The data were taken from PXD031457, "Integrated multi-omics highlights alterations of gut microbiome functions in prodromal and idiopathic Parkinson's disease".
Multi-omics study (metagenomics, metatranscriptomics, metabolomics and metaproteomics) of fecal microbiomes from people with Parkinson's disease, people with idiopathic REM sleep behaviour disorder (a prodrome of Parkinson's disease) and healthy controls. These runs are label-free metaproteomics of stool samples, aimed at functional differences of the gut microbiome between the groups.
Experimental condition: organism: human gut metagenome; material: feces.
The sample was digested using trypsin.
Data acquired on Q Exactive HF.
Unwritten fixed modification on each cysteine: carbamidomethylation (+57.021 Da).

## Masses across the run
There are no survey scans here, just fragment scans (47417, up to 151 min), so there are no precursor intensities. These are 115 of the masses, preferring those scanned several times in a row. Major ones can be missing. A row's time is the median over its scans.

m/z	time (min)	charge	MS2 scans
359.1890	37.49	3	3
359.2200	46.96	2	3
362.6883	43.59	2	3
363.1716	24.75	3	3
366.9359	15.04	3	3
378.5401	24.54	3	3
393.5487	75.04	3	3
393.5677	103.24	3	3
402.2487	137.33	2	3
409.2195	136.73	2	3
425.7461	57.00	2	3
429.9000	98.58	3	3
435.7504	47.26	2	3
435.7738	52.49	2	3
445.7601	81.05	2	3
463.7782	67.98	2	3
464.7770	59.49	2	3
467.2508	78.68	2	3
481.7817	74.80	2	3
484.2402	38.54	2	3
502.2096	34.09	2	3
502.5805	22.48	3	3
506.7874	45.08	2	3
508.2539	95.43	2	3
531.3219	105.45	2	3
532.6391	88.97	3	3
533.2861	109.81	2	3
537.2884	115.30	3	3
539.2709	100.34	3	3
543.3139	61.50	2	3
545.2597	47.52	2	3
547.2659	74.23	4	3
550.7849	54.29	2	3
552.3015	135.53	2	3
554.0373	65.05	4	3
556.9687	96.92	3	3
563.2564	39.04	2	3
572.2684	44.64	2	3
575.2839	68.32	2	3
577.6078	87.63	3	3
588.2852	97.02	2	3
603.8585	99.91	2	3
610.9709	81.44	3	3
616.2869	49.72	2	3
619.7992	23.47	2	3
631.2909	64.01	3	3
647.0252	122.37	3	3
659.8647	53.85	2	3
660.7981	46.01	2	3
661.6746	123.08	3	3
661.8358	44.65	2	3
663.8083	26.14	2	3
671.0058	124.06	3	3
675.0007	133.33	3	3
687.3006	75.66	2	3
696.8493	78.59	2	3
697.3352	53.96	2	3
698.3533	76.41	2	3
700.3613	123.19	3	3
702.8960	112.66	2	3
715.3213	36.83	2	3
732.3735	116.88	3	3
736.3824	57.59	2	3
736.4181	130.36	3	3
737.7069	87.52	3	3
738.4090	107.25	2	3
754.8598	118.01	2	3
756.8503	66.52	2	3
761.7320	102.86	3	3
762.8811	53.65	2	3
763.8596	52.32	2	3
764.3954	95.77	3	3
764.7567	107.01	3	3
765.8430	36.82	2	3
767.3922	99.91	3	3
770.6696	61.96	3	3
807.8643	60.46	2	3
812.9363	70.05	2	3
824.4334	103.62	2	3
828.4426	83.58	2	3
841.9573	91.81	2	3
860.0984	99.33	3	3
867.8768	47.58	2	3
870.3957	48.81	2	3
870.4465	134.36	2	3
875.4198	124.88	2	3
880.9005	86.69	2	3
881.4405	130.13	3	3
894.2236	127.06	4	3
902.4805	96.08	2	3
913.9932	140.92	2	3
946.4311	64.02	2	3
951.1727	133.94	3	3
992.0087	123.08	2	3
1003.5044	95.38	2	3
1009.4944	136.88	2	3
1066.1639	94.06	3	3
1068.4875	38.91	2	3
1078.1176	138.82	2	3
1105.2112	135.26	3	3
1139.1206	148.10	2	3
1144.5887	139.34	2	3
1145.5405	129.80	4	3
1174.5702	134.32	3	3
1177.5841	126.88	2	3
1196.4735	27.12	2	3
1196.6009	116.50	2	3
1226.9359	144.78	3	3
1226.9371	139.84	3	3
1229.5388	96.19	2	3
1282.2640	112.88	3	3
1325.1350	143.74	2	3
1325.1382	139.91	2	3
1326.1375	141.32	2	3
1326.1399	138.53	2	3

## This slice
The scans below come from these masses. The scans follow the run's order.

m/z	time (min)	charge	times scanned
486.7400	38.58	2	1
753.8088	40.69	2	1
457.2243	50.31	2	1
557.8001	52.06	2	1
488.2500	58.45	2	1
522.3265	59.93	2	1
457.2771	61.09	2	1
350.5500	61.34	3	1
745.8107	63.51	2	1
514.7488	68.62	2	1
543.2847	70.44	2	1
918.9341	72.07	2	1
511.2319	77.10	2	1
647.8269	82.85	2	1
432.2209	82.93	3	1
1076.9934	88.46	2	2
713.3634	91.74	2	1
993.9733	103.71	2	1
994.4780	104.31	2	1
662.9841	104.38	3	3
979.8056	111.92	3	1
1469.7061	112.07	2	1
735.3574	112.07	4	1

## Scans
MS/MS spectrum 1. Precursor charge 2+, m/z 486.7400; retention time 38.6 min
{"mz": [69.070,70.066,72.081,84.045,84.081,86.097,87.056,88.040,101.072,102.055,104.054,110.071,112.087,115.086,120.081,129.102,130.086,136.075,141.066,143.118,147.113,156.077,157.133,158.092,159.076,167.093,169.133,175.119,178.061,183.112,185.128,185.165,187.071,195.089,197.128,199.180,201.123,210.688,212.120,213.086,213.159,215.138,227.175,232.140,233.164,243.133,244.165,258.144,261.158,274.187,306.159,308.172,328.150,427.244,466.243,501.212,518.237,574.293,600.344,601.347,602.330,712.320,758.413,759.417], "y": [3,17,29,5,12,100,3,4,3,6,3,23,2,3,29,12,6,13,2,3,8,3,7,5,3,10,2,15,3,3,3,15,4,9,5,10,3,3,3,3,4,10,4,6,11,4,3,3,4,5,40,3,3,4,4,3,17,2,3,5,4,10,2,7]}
Peak assignments: 175.119 y1 | 306.159 y2 | 518.237 y4 | 328.150 y5²⁺ | 712.320 y6 | 261.158 b2 | 158.092 y1-NH3 | 501.212 y4-NH3 | 233.164 a2 | 167.093 GH-CO internal | 195.089 GH internal | 213.086 PD internal | 308.172 LGH internal | 70.066 imm(P) | 86.097 imm(L/I) | 88.040 imm(D) | 104.054 imm(M) | 110.071 imm(H) | 112.087 imm(R-NH3) | 120.081 imm(F)
Candidates: {"FLGHPDMR": "strong", "FIGHPDMR": "very weak"}
I/L variants: identical fragment masses.

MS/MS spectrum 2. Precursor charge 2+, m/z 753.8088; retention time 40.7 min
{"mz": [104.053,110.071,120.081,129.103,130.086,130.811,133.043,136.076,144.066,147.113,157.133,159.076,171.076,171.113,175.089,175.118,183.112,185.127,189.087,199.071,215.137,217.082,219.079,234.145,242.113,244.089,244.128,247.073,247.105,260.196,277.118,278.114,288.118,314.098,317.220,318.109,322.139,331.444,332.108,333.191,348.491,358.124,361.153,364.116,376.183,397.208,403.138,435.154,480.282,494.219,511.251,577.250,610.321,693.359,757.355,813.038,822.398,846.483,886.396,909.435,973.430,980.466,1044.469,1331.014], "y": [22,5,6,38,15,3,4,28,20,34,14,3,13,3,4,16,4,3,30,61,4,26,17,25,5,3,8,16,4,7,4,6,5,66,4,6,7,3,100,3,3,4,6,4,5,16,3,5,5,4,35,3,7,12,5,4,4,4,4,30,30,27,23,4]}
Peak assignments: 147.113 y1 | 234.145 y2 | 397.208 y3 | 511.251 y4 | 610.321 y5 | 757.355 y6 | 886.396 y7 | 973.430 y8 | 1044.469 y9 | 217.082 b2 | 332.108 b3 | 129.103 y1-H2O | 130.086 y1-NH3 | 693.359 y6-CH4SO | 822.398 y7-CH4SO | 909.435 y8-CH4SO | 980.466 y9-CH4SO | 199.071 b2-H2O | 314.098 b3-H2O | 189.087 a2 | 159.076 AS internal | 219.079 DM-CO internal | 247.073 DM internal | 278.114 NY internal | 288.118 ASE internal | 318.109 DMA internal | 361.153 M(+15.99)VN internal | 364.116 SEM(+15.99) internal | 435.154 ASEM(+15.99) internal | 104.053 imm(M) | 136.076 imm(Y)
Candidates: {"DTDMASEM(+15.99)VNYSK": "very strong"}

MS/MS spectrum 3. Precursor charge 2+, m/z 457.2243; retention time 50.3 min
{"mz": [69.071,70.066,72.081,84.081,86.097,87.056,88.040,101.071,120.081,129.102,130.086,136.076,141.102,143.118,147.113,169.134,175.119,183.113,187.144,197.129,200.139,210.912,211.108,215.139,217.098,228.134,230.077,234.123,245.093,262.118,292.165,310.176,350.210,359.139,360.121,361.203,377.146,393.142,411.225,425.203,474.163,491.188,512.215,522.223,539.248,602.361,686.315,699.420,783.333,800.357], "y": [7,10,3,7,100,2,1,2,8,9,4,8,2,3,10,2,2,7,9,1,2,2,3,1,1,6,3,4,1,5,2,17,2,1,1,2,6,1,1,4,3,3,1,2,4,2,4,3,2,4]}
Peak assignments: 147.113 y1 | 310.176 y2 | 425.203 y3 | 539.248 y4 | 686.315 y5 | 800.357 y6 | 228.134 b2 | 129.102 y1-H2O | 130.086 y1-NH3 | 292.165 y2-H2O | 522.223 y4-NH3 | 783.333 y6-NH3 | 211.108 b2-NH3 | 200.139 a2 | 230.077 ND internal | 234.123 NF-CO internal | 262.118 NF internal | 377.146 FND internal | 393.142 NDY internal | 491.188 NFND internal | 84.081 imm(K-NH3) | 86.097 imm(L/I) | 87.056 imm(N) | 88.040 imm(D) | 120.081 imm(F) | 136.076 imm(Y)
Candidates: {"LNFNDYK": "very strong"}

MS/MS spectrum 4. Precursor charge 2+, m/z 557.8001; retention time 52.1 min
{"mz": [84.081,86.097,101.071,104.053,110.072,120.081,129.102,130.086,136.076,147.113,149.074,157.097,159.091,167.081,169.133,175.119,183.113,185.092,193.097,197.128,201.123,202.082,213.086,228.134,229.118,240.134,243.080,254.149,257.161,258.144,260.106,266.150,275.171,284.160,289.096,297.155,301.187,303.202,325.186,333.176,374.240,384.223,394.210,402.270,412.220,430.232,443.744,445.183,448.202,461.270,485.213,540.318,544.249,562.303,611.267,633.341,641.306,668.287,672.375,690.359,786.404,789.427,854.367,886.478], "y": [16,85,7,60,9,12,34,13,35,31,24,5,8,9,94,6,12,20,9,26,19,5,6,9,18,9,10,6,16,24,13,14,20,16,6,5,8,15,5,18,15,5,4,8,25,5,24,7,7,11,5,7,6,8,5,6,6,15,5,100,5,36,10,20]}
Peak assignments: 147.113 y1 | 303.202 y3 | 402.270 y4 | 562.303 y5 | 633.341 y6 | 690.359 y7 | 789.427 y8 | 886.478 y9 | 443.744 y9²⁺ | 229.118 b2 | 129.102 y1-H2O | 130.086 y1-NH3 | 201.123 a2 | 228.134 VGA internal | 254.149 PVG internal | 289.096 GAC internal | 325.186 PVGA internal | 485.213 PVGAC internal | 84.081 imm(K-NH3) | 86.097 imm(L/I)
Candidates: {"IDPVGACVGVK": "very strong"}

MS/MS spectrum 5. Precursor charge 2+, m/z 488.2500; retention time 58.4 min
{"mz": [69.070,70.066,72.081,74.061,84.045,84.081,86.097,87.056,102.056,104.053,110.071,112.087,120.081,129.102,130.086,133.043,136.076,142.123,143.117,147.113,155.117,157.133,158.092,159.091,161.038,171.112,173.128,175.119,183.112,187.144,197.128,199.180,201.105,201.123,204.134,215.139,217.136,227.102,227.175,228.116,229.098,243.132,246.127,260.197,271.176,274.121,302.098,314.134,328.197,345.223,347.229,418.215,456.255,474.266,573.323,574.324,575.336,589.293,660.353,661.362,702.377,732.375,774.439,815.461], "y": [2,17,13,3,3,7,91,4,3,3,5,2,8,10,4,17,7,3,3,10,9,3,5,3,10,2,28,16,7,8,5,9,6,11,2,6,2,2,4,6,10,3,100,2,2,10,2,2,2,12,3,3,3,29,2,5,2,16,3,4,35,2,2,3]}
Peak assignments: 175.119 y1 | 345.223 y3 | 474.266 y4 | 589.293 y5 | 702.377 y6 | 815.461 y7 | 274.121 b2 | 158.092 y1-NH3 | 271.176 y2-NH3 | 328.197 y3-NH3 | 456.255 y4-H2O | 133.043 a1 | 246.127 a2 | 143.117 GL-CO internal | 171.112 GL internal | 199.180 IL-CO internal | 227.175 IL internal | 302.098 DEG internal | 84.045 imm(E-H2O) | 86.097 imm(L/I) | 102.056 imm(E) | 112.087 imm(R-NH3)
Candidates: {"CILDEGLR": "very strong"}

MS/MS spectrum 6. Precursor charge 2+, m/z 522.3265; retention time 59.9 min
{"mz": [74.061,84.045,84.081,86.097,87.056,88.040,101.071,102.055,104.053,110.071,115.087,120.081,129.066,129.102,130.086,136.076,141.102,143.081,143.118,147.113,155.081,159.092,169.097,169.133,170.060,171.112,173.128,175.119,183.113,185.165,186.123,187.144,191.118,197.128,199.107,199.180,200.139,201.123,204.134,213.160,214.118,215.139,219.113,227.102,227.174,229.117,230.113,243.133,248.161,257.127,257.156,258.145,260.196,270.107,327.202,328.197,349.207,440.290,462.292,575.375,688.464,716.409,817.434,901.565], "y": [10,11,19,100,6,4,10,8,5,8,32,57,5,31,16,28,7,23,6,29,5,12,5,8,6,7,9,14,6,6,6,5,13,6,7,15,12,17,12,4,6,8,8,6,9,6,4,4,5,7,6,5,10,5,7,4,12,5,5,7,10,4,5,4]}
Peak assignments: 147.113 y1 | 248.161 y2 | 349.207 y3 | 462.292 y4 | 575.375 y5 | 688.464 y6 | 901.565 y9 | 143.081 b2 | 257.127 b4 | 129.102 y1-H2O | 130.086 y1-NH3 | 115.087 a2 | 214.118 GGV internal | 327.202 GGVI internal | 74.061 imm(T) | 84.081 imm(K-NH3) | 86.097 imm(L/I)
Candidates: {"AAGGVILITTK": "very strong"}

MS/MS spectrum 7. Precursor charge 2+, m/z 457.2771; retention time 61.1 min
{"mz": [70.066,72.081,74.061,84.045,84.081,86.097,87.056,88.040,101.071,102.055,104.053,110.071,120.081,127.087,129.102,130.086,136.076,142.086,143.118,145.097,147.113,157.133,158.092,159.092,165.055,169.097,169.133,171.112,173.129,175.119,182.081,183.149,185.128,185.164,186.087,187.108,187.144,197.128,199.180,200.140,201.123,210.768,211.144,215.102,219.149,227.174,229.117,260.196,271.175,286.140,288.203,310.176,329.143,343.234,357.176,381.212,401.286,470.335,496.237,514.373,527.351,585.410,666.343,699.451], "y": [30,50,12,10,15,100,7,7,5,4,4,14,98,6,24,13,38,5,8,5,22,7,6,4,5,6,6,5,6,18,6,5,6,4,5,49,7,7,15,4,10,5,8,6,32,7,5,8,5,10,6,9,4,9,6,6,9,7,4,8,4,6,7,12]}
Peak assignments: 175.119 y1 | 288.203 y2 | 401.286 y3 | 514.373 y4 | 585.410 y5 | 699.451 y6 | 215.102 b2 | 329.143 b3 | 158.092 y1-NH3 | 271.175 y2-NH3 | 496.237 b5-NH3 | 88.040 a1 | 187.108 a2 | 72.081 imm(V) | 86.097 imm(L/I) | 87.056 imm(N)
Candidates: {"DVNAIIIR": "very strong"}

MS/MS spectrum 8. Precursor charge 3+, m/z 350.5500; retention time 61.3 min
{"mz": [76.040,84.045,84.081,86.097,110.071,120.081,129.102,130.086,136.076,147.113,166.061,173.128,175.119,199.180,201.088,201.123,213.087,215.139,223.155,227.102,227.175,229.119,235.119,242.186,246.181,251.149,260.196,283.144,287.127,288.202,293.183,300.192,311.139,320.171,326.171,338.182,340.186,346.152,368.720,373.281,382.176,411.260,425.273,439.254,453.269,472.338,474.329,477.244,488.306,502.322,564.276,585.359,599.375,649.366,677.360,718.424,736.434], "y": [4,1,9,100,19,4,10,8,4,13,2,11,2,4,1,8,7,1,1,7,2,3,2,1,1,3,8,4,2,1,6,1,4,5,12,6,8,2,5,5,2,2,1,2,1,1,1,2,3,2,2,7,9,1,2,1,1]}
Peak assignments: 147.113 y1 | 260.196 y2 | 373.281 y3 | 502.322 y4 | 599.375 y5 | 300.192 y5²⁺ | 736.434 y6 | 368.720 y6²⁺ | 201.123 b2 | 677.360 b6 | 129.102 y1-H2O | 130.086 y1-NH3 | 242.186 y2-H2O | 718.424 y6-H2O | 173.128 a2 | 649.366 a6 | 199.180 II-CO internal | 223.155 IH-CO internal | 227.102 PE internal | 227.175 II internal | 235.119 HP internal | 251.149 IH internal | 320.171 SIH-H2O internal | 338.182 SIH internal | 340.186 PEI internal | 453.269 PEII internal | 477.244 IHPE internal | 84.045 imm(E-H2O) | 84.081 imm(K-NH3) | 86.097 imm(L/I) | 110.071 imm(H)
Candidates: {"LSIHPEIIK": "very strong"}

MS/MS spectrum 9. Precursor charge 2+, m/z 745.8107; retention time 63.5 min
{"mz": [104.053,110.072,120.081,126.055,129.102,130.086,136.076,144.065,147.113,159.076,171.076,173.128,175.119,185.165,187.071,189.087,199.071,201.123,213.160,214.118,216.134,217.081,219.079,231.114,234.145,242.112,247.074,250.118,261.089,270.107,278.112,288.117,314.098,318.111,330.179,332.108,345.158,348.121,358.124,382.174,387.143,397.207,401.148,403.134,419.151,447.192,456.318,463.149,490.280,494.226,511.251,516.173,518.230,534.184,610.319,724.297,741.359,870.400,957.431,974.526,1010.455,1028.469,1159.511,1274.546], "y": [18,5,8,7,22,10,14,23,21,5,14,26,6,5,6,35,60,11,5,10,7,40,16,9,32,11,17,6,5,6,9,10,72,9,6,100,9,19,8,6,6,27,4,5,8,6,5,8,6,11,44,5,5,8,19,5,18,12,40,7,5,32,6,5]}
Against scan 2, this peptide measures about 16.00 Da lighter. The peaks in common include scan 2's b2, b3, y1, y2, y3, y4 and y5. Moved by the same mass: scan 2's y6 to 741.359, y7 to 870.400, y8 to 957.431, y9 to 1028.469.
Peak assignments: 147.113 y1 | 234.145 y2 | 397.207 y3 | 511.251 y4 | 610.319 y5 | 741.359 y6 | 870.400 y7 | 957.431 y8 | 1028.469 y9 | 1159.511 y10 | 1274.546 y11 | 217.081 b2 | 332.108 b3 | 463.149 b4 | 534.184 b5 | 129.102 y1-H2O | 130.086 y1-NH3 | 216.134 y2-H2O | 494.226 y4-NH3 | 1010.455 y9-H2O | 199.071 b2-H2O | 314.098 b3-H2O | 516.173 b5-H2O | 189.087 a2 | 159.076 AS internal | 214.118 VN internal | 219.079 DM-CO internal | 231.114 MV internal | 247.074 DM internal | 250.118 NY-CO internal | 261.089 EM internal | 270.107 ASE-H2O internal | 278.112 NY internal | 288.117 ASE internal | 318.111 DMA internal | 345.158 MVN internal | 348.121 TDM internal | 447.192 SEMV internal | 104.053 imm(M) | 136.076 imm(Y)
Candidates: {"DTDMASEMVNYSK": "very strong"}

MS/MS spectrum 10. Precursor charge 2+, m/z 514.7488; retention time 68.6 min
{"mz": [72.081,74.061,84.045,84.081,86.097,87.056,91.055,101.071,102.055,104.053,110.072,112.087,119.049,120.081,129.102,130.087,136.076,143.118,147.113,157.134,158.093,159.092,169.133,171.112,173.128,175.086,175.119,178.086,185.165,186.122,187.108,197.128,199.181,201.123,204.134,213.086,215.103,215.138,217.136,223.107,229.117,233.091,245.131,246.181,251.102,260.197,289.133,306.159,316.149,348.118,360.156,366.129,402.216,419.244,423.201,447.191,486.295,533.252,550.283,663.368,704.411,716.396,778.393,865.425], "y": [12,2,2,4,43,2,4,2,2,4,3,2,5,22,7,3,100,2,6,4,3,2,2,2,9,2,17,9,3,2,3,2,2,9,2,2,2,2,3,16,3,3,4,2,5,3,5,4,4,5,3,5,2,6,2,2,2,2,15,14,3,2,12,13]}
Peak assignments: 175.119 y1 | 306.159 y2 | 419.244 y3 | 550.283 y4 | 663.368 y5 | 778.393 y6 | 865.425 y7 | 251.102 b2 | 366.129 b3 | 158.093 y1-NH3 | 289.133 y2-NH3 | 402.216 y3-NH3 | 533.252 y4-NH3 | 233.091 b2-H2O | 348.118 b3-H2O | 223.107 a2 | 201.123 DI-CO internal | 217.136 IM-CO internal | 229.117 DI internal | 245.131 IM internal | 316.149 SDI internal | 360.156 DIM internal | 447.191 SDIM internal | 86.097 imm(L/I) | 104.053 imm(M) | 112.087 imm(R-NH3) | 136.076 imm(Y)
Candidates: {"YSDIMLMR": "very strong"}

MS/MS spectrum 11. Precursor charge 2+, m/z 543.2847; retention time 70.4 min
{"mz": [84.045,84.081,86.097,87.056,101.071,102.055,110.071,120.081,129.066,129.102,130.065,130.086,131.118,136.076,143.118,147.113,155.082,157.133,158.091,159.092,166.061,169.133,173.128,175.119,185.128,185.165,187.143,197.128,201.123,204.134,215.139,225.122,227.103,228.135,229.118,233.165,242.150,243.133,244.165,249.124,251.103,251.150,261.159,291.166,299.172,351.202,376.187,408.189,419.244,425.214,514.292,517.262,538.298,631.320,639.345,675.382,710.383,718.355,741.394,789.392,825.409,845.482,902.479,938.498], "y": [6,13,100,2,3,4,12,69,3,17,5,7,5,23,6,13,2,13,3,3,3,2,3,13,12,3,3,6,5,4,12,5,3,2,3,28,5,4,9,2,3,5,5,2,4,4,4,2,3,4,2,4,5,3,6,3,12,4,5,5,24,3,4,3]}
Peak assignments: 175.119 y1 | 425.214 y3 | 538.298 y4 | 639.345 y5 | 710.383 y6 | 825.409 y7 | 938.498 y8 | 261.159 b2 | 376.187 b3 | 158.091 y1-NH3 | 408.189 y3-NH3 | 233.165 a2 | 173.128 LS-CO internal | 187.143 TL-CO internal | 197.128 TL-H2O internal | 201.123 LS internal | 215.139 TL internal | 229.118 LD internal | 251.103 SY internal | 86.097 imm(L/I) | 120.081 imm(F) | 136.076 imm(Y)
Candidates: {"FLDATLSYR": "very strong"}
Another precursor seems to contribute: IALASPDMIR (2+), giving 185.128 b2 | 419.244 y3 | 631.320 y5 | 718.355 y6 | 789.392 y7 | 902.479 y8

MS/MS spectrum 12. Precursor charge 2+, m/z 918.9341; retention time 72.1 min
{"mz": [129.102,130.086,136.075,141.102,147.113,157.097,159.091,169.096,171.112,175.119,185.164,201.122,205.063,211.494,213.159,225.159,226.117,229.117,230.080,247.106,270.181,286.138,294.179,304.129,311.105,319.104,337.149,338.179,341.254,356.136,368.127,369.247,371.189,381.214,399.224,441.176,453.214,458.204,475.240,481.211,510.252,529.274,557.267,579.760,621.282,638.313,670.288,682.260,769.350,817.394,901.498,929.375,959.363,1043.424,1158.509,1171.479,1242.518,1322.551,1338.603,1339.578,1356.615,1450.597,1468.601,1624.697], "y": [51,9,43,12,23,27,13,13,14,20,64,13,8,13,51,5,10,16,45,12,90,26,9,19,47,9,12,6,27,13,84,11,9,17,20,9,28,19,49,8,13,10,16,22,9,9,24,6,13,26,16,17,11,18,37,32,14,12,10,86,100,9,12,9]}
Peak assignments: 147.113 y1 | 294.179 y2 | 381.214 y3 | 510.252 y4 | 638.313 y5 | 769.350 y6 | 929.375 y7 | 1043.424 y8 | 1171.479 y10 | 1242.518 y11 | 1339.578 y12 | 670.288 y12²⁺ | 1468.601 y13 | 1624.697 y15 | 213.159 b2 | 270.181 b3 | 369.247 b4 | 129.102 y1-H2O | 130.086 y1-NH3 | 621.282 y5-NH3 | 1322.551 y12-NH3 | 1450.597 y13-H2O | 185.164 a2 | 341.254 a4 | 226.117 PAG internal | 286.138 GVE internal | 399.224 IGVE internal
Candidates: {"VIGVEPAGANCMQESFK": "very strong"}

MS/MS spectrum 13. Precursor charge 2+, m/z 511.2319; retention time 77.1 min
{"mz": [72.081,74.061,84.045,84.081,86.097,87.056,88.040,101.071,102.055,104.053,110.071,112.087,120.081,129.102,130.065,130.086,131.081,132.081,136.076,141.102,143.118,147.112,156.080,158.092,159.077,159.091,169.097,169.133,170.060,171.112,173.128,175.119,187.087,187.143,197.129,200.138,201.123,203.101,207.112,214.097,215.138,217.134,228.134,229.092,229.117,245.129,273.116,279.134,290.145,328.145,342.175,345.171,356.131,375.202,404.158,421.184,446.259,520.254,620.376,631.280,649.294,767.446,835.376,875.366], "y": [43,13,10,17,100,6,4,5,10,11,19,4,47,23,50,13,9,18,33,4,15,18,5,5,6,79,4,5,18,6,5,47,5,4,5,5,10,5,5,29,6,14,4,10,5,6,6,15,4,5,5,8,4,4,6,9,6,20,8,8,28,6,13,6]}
Peak assignments: 175.119 y1 | 290.145 y2 | 421.184 y3 | 520.254 y4 | 649.294 y5 | 835.376 y6 | 158.092 y1-NH3 | 273.116 y2-NH3 | 404.158 y3-NH3 | 631.280 y5-H2O | 345.171 a2 | 72.081 imm(V) | 84.045 imm(E-H2O) | 88.040 imm(D) | 102.055 imm(E) | 104.053 imm(M) | 112.087 imm(R-NH3) | 159.091 imm(W)
Candidates: {"WWEVMDR": "very strong"}

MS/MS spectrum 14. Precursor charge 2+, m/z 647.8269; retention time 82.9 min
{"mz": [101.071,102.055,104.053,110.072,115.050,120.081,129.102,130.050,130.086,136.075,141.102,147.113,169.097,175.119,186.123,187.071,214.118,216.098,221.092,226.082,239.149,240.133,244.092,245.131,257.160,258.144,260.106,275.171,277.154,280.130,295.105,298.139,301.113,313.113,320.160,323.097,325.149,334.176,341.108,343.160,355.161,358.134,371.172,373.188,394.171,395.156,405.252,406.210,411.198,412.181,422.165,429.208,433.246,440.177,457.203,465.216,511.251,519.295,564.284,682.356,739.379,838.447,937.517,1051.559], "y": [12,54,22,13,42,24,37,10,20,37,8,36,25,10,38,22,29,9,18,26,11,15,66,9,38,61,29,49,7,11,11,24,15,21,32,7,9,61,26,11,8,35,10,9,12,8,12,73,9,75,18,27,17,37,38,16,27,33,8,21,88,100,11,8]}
Peak assignments: 147.113 y1 | 275.171 y2 | 406.210 y3 | 519.295 y4 | 682.356 y5 | 739.379 y6 | 838.447 y7 | 937.517 y8 | 1051.559 y9 | 115.050 b2 | 244.092 b3 | 358.134 b4 | 457.203 b5 | 129.102 y1-H2O | 130.086 y1-NH3 | 257.160 y2-H2O | 258.144 y2-NH3 | 226.082 b3-H2O | 341.108 b4-NH3 | 440.177 b5-NH3 | 216.098 a3 | 429.208 a5 | 186.123 NV-CO internal | 187.071 GE internal | 214.118 NV internal | 221.092 GY internal | 245.131 LM internal | 260.106 MQ internal | 277.154 YL internal | 301.113 GEN internal | 320.160 VGY internal | 325.149 ENV-H2O internal | 334.176 GYL internal | 343.160 ENV internal | 373.188 LMQ internal | 433.246 VGYL internal | 465.216 GYLM internal | 101.071 imm(Q) | 102.055 imm(E) | 104.053 imm(M) | 136.075 imm(Y)
Candidates: {"GGENVVGYLMQK": "very strong"}

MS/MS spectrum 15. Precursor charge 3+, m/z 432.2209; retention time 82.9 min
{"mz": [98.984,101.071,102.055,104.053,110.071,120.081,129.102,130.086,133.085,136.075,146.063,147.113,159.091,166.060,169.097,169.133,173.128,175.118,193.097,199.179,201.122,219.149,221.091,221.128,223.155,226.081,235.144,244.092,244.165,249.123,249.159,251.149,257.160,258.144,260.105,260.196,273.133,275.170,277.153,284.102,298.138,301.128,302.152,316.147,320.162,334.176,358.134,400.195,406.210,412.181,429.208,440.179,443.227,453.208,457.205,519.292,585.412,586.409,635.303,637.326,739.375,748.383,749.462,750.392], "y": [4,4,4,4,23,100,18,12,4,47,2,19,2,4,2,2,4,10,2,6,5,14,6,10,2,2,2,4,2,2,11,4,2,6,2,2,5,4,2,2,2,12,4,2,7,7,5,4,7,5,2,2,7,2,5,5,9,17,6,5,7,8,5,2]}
The same neutral mass as scan 14, at another charge and at about the same time. Recurring here: that scan's b3, b4, b5, y1, y2, y3, y4 and y6.
Peak assignments: 147.113 y1 | 275.170 y2 | 406.210 y3 | 519.292 y4 | 739.375 y6 | 244.092 b3 | 358.134 b4 | 457.205 b5 | 129.102 y1-H2O | 130.086 y1-NH3 | 257.160 y2-H2O | 258.144 y2-NH3 | 226.081 b3-H2O | 440.179 b5-NH3 | 429.208 a5 | 320.162 VGY internal | 334.176 GYL internal | 101.071 imm(Q) | 102.055 imm(E) | 104.053 imm(M) | 136.075 imm(Y)
Candidates: {"GGENVVGYLMQK": "very strong"}

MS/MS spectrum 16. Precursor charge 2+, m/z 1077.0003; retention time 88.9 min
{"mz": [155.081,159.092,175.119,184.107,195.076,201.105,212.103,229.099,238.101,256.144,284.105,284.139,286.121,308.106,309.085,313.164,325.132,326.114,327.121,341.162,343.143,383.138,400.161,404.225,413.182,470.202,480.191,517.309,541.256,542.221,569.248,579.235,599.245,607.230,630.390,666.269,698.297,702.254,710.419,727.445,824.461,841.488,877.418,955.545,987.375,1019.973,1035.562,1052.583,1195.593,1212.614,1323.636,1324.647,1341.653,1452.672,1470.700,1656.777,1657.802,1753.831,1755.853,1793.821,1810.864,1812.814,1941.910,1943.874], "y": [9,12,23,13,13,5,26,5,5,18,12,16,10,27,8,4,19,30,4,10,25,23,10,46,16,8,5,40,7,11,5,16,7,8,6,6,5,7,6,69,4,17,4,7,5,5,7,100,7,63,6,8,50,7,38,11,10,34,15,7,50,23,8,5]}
Peak assignments: 175.119 y1 | 404.225 y3 | 517.309 y4 | 630.390 y5 | 727.445 y6 | 841.488 y7 | 1052.583 y9 | 1212.614 y10 | 1341.653 y11 | 1470.700 y12 | 1656.777 y13 | 1753.831 y14 | 877.418 y14²⁺ | 1810.864 y15 | 1019.973 y17²⁺ | 212.103 b2 | 343.143 b3 | 400.161 b4 | 710.419 y6-NH3 | 824.461 y7-NH3 | 1035.562 y9-NH3 | 1195.593 y10-NH3 | 1323.636 y11-H2O | 1793.821 y15-NH3 | 195.076 b2-NH3 | 325.132 b3-H2O | 326.114 b3-NH3 | 383.138 b4-NH3 | 480.191 b5-NH3 | 666.269 b6-NH3 | 184.107 a2 | 155.081 GP internal | 201.105 PM-CO internal | 229.099 PM internal | 256.144 PW-CO internal | 284.139 PW internal | 286.121 PMG internal | 341.162 GPW internal | 413.182 PWE internal | 470.202 GPWE internal | 542.221 PWEE internal | 698.297 PMGPWE internal | 702.254 PWEEC internal | 159.092 imm(W) | 1324.647 y11-H2O iso1
Candidates: {"NPMGPWEECPNNPILTQR": "very strong"}

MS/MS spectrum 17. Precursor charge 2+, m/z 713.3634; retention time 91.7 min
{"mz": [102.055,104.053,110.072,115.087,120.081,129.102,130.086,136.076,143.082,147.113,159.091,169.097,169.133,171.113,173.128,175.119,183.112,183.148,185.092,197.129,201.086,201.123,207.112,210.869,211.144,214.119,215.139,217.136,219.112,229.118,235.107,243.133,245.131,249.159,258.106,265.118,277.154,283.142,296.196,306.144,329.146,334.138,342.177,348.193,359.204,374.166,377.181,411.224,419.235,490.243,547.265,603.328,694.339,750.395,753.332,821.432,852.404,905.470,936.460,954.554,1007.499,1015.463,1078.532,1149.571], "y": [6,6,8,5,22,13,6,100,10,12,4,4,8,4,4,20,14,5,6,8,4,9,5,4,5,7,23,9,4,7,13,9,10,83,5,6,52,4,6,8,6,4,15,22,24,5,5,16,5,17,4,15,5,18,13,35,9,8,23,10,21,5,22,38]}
Peak assignments: 175.119 y1 | 359.204 y3 | 490.243 y4 | 603.328 y5 | 750.395 y6 | 821.432 y7 | 411.224 y7²⁺ | 936.460 y8 | 1007.499 y9 | 1078.532 y10 | 1149.571 y11 | 277.154 b2 | 348.193 b3 | 342.177 y3-NH3 | 249.159 a2 | 115.087 AA-CO internal | 143.082 AA internal | 185.092 PS internal | 207.112 YA-CO internal | 214.119 AAA internal | 217.136 LM-CO internal | 219.112 AF internal | 235.107 YA internal | 245.131 LM internal | 258.106 AAD internal | 306.144 YAA internal | 329.146 AAAD internal | 334.138 DAF internal | 377.181 YAAA internal | 104.053 imm(M) | 120.081 imm(F) | 136.076 imm(Y)
Candidates: {"LYAAADAFLMPSR": "very strong"}

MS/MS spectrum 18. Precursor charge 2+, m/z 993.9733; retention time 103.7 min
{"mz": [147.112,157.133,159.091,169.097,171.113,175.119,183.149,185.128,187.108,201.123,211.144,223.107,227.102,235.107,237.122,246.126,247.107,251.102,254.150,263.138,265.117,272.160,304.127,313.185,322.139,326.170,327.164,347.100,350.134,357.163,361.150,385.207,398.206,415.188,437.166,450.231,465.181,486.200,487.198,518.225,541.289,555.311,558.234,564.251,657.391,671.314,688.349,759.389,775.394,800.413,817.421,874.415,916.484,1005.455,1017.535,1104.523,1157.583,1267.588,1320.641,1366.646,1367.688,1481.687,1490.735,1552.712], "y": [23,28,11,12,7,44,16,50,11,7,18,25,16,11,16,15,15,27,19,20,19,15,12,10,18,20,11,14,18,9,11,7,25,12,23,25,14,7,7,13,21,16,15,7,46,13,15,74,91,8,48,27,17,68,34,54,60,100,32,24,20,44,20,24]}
Peak assignments: 175.119 y1 | 688.349 y6 | 759.389 y7 | 874.415 y8 | 1005.455 y9 | 1104.523 y10 | 1267.588 y11 | 1366.646 y12 | 1481.687 y13 | 1552.712 y14 | 185.128 b2 | 272.160 b3 | 254.150 b3-H2O | 157.133 a2 | 304.127 ASY-H2O internal | 322.139 ASY internal | 350.134 YAD internal | 437.166 SYAD internal | 465.181 MDAF internal
Candidates: {"LASYADVYVMDAFGTAHR": "very strong"}

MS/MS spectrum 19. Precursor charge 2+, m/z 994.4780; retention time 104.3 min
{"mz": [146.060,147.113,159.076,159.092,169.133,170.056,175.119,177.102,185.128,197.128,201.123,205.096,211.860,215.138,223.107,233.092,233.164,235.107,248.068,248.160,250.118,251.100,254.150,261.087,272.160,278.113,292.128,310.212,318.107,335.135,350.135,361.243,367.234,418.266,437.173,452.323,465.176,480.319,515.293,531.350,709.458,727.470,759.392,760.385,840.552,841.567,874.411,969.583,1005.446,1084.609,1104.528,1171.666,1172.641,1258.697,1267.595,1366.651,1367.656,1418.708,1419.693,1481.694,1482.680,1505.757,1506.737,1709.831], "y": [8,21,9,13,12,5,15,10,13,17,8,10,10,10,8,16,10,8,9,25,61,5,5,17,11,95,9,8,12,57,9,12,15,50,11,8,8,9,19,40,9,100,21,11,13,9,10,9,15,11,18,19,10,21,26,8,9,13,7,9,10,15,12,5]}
Peak assignments: 175.119 y1 | 759.392 y7 | 874.411 y8 | 1005.446 y9 | 1104.528 y10 | 1267.595 y11 | 1366.651 y12 | 1481.694 y13 | 185.128 b2 | 272.160 b3 | 254.150 b3-H2O | 1367.656 y12 iso1
Candidates: {"LASYADVYVMDAFGTAHR via the M+1 peak": "strong"}

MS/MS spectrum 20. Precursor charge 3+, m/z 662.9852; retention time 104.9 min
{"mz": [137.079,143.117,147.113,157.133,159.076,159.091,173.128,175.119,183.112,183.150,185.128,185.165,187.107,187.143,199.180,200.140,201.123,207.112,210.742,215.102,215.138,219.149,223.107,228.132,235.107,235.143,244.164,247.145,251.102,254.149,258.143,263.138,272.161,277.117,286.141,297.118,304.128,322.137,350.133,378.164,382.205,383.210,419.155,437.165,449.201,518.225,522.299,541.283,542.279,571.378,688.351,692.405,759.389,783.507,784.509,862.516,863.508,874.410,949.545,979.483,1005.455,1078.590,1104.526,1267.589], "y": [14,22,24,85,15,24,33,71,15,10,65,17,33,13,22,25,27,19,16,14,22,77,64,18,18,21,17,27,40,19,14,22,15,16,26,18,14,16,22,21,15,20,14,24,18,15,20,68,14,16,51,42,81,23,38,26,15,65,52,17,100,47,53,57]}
The same neutral mass as scan 18, in a different charge state. Recurring here: scan 18's b3, y1, y6, y7, y8, y9, y10 and y11.
Peak assignments: 175.119 y1 | 383.210 y3 | 541.283 y5 | 688.351 y6 | 759.389 y7 | 874.410 y8 | 1005.455 y9 | 1104.526 y10 | 1267.589 y11 | 185.128 b2 | 272.161 b3 | 254.149 b3-H2O | 157.133 a2 | 244.164 a3 | 286.141 ADV internal | 304.128 ASY-H2O internal | 322.137 ASY internal | 350.133 YAD internal | 378.164 DVY internal | 437.165 SYAD internal | 449.201 YADV internal
Candidates: {"LASYADVYVMDAFGTAHR": "very strong"}

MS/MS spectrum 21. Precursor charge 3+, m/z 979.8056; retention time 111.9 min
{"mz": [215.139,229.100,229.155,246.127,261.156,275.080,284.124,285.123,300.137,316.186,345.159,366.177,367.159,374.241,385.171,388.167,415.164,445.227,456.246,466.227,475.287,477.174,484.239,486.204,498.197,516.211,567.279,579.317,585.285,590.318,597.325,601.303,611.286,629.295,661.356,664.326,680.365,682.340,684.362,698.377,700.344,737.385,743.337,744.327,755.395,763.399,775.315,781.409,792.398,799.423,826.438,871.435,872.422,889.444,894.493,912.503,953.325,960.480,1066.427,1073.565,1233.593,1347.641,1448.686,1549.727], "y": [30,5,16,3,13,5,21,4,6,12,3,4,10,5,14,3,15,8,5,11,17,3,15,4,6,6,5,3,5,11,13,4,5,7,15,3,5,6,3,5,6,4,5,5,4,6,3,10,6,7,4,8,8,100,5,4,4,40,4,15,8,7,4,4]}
Peak assignments: 261.156 y2 | 374.241 y3 | 475.287 y4 | 590.318 y5 | 661.356 y6 | 792.398 y7 | 889.444 y8 | 445.227 y8²⁺ | 960.480 y9 | 1073.565 y10 | 1233.593 y11 | 1347.641 y12 | 1448.686 y13 | 1549.727 y14 | 215.139 b2 | 316.186 b3 | 700.344 b7 | 799.423 b8 | 912.503 b9 | 871.435 y8-H2O | 872.422 y8-NH3 | 682.340 b7-H2O | 781.409 b8-H2O | 894.493 b9-H2O | 229.100 PM internal | 275.080 NC internal | 284.124 PAD internal | 300.137 APM internal | 345.159 CLA internal | 385.171 TPAD internal | 388.167 NCL internal | 415.164 PMAD internal | 477.174 CTTN internal | 484.239 PADTV internal | 516.211 PMADT internal | 597.325 PADTVI internal | 629.295 PMADTL internal
Candidates: {"TLTPADTVISAASCTTNCLAPMADTLNK": "very strong"}

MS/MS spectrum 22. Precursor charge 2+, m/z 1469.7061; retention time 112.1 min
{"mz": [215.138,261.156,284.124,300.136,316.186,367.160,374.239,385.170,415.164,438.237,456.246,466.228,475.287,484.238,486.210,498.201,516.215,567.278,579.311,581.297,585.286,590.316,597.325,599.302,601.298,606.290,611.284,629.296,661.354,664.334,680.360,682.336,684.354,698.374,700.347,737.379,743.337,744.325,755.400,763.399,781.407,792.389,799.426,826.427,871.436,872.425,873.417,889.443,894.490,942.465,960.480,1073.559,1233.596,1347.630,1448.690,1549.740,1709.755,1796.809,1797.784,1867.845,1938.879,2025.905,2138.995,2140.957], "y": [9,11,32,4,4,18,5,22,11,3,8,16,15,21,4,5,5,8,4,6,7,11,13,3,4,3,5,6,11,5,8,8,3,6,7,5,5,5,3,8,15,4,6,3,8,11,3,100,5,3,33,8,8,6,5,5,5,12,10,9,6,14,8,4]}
Peak assignments: 261.156 y2 | 374.239 y3 | 475.287 y4 | 590.316 y5 | 661.354 y6 | 792.389 y7 | 889.443 y8 | 960.480 y9 | 1073.559 y10 | 1233.596 y11 | 1347.630 y12 | 1448.690 y13 | 1549.740 y14 | 1709.755 y15 | 1796.809 y16 | 1867.845 y17 | 1938.879 y18 | 2025.905 y19 | 2138.995 y20 | 215.138 b2 | 316.186 b3 | 599.302 b6 | 700.347 b7 | 799.426 b8 | 871.436 y8-H2O | 872.425 y8-NH3 | 942.465 y9-H2O | 581.297 b6-H2O | 682.336 b7-H2O | 781.407 b8-H2O | 894.490 b9-H2O | 284.124 PAD internal | 300.136 APM internal | 385.170 TPAD internal | 415.164 PMAD internal | 484.238 PADTV internal | 516.215 PMADT internal | 597.325 PADTVI internal | 629.296 PMADTL internal
Candidates: {"TLTPADTVISAASCTTNCLAPMADTLNK via the M+1 peak": "very strong"}

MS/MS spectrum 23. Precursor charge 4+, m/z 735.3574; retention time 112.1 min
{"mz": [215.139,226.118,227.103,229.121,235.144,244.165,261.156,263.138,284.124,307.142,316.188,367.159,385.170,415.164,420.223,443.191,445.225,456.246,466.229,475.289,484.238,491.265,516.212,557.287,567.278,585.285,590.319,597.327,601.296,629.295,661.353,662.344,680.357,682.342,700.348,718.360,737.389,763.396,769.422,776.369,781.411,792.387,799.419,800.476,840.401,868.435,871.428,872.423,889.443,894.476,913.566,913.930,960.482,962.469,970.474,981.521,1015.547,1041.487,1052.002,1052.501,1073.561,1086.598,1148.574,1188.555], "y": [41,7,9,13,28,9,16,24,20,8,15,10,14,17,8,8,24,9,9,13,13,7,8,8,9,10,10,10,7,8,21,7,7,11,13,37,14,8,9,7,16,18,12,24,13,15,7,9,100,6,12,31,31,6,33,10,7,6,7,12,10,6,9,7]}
Peak assignments: 261.156 y2 | 475.289 y4 | 590.319 y5 | 661.353 y6 | 792.387 y7 | 889.443 y8 | 445.225 y8²⁺ | 960.482 y9 | 1073.561 y10 | 215.139 b2 | 316.188 b3 | 700.348 b7 | 799.419 b8 | 871.428 y8-H2O | 872.423 y8-NH3 | 682.342 b7-H2O | 781.411 b8-H2O | 894.476 b9-H2O | 981.521 b10-H2O | 284.124 PAD internal | 385.170 TPAD internal | 415.164 PMAD internal | 484.238 PADTV internal | 516.212 PMADT internal | 597.327 PADTVI internal | 629.295 PMADTL internal
Candidates: {"TLTPADTVISAASCTTNCLAPMADTLNK via the M+1 peak": "strong"}

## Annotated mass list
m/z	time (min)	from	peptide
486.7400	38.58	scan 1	FLGHPDMR
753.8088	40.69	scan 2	DTDMASEM(+15.99)VNYSK
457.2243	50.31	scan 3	LNFNDYK
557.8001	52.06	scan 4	IDPVGACVGVK
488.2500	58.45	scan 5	CILDEGLR
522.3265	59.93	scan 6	AAGGVILITTK
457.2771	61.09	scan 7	DVNAIIIR
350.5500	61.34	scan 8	LSIHPEIIK
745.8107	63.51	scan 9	DTDMASEMVNYSK
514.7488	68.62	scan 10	YSDIMLMR
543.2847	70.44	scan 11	FLDATLSYR
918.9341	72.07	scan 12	VIGVEPAGANCMQESFK
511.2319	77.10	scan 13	WWEVMDR
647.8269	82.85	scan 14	GGENVVGYLMQK
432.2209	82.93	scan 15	GGENVVGYLMQK
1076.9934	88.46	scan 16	NPMGPWEECPNNPILTQR
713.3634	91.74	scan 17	LYAAADAFLMPSR
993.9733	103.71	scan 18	LASYADVYVMDAFGTAHR
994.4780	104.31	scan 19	LASYADVYVMDAFGTAHR via the M+1 peak
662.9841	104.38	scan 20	LASYADVYVMDAFGTAHR
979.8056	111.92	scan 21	TLTPADTVISAASCTTNCLAPMADTLNK
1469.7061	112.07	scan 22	TLTPADTVISAASCTTNCLAPMADTLNK via the M+1 peak
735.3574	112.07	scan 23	TLTPADTVISAASCTTNCLAPMADTLNK via the M+1 peak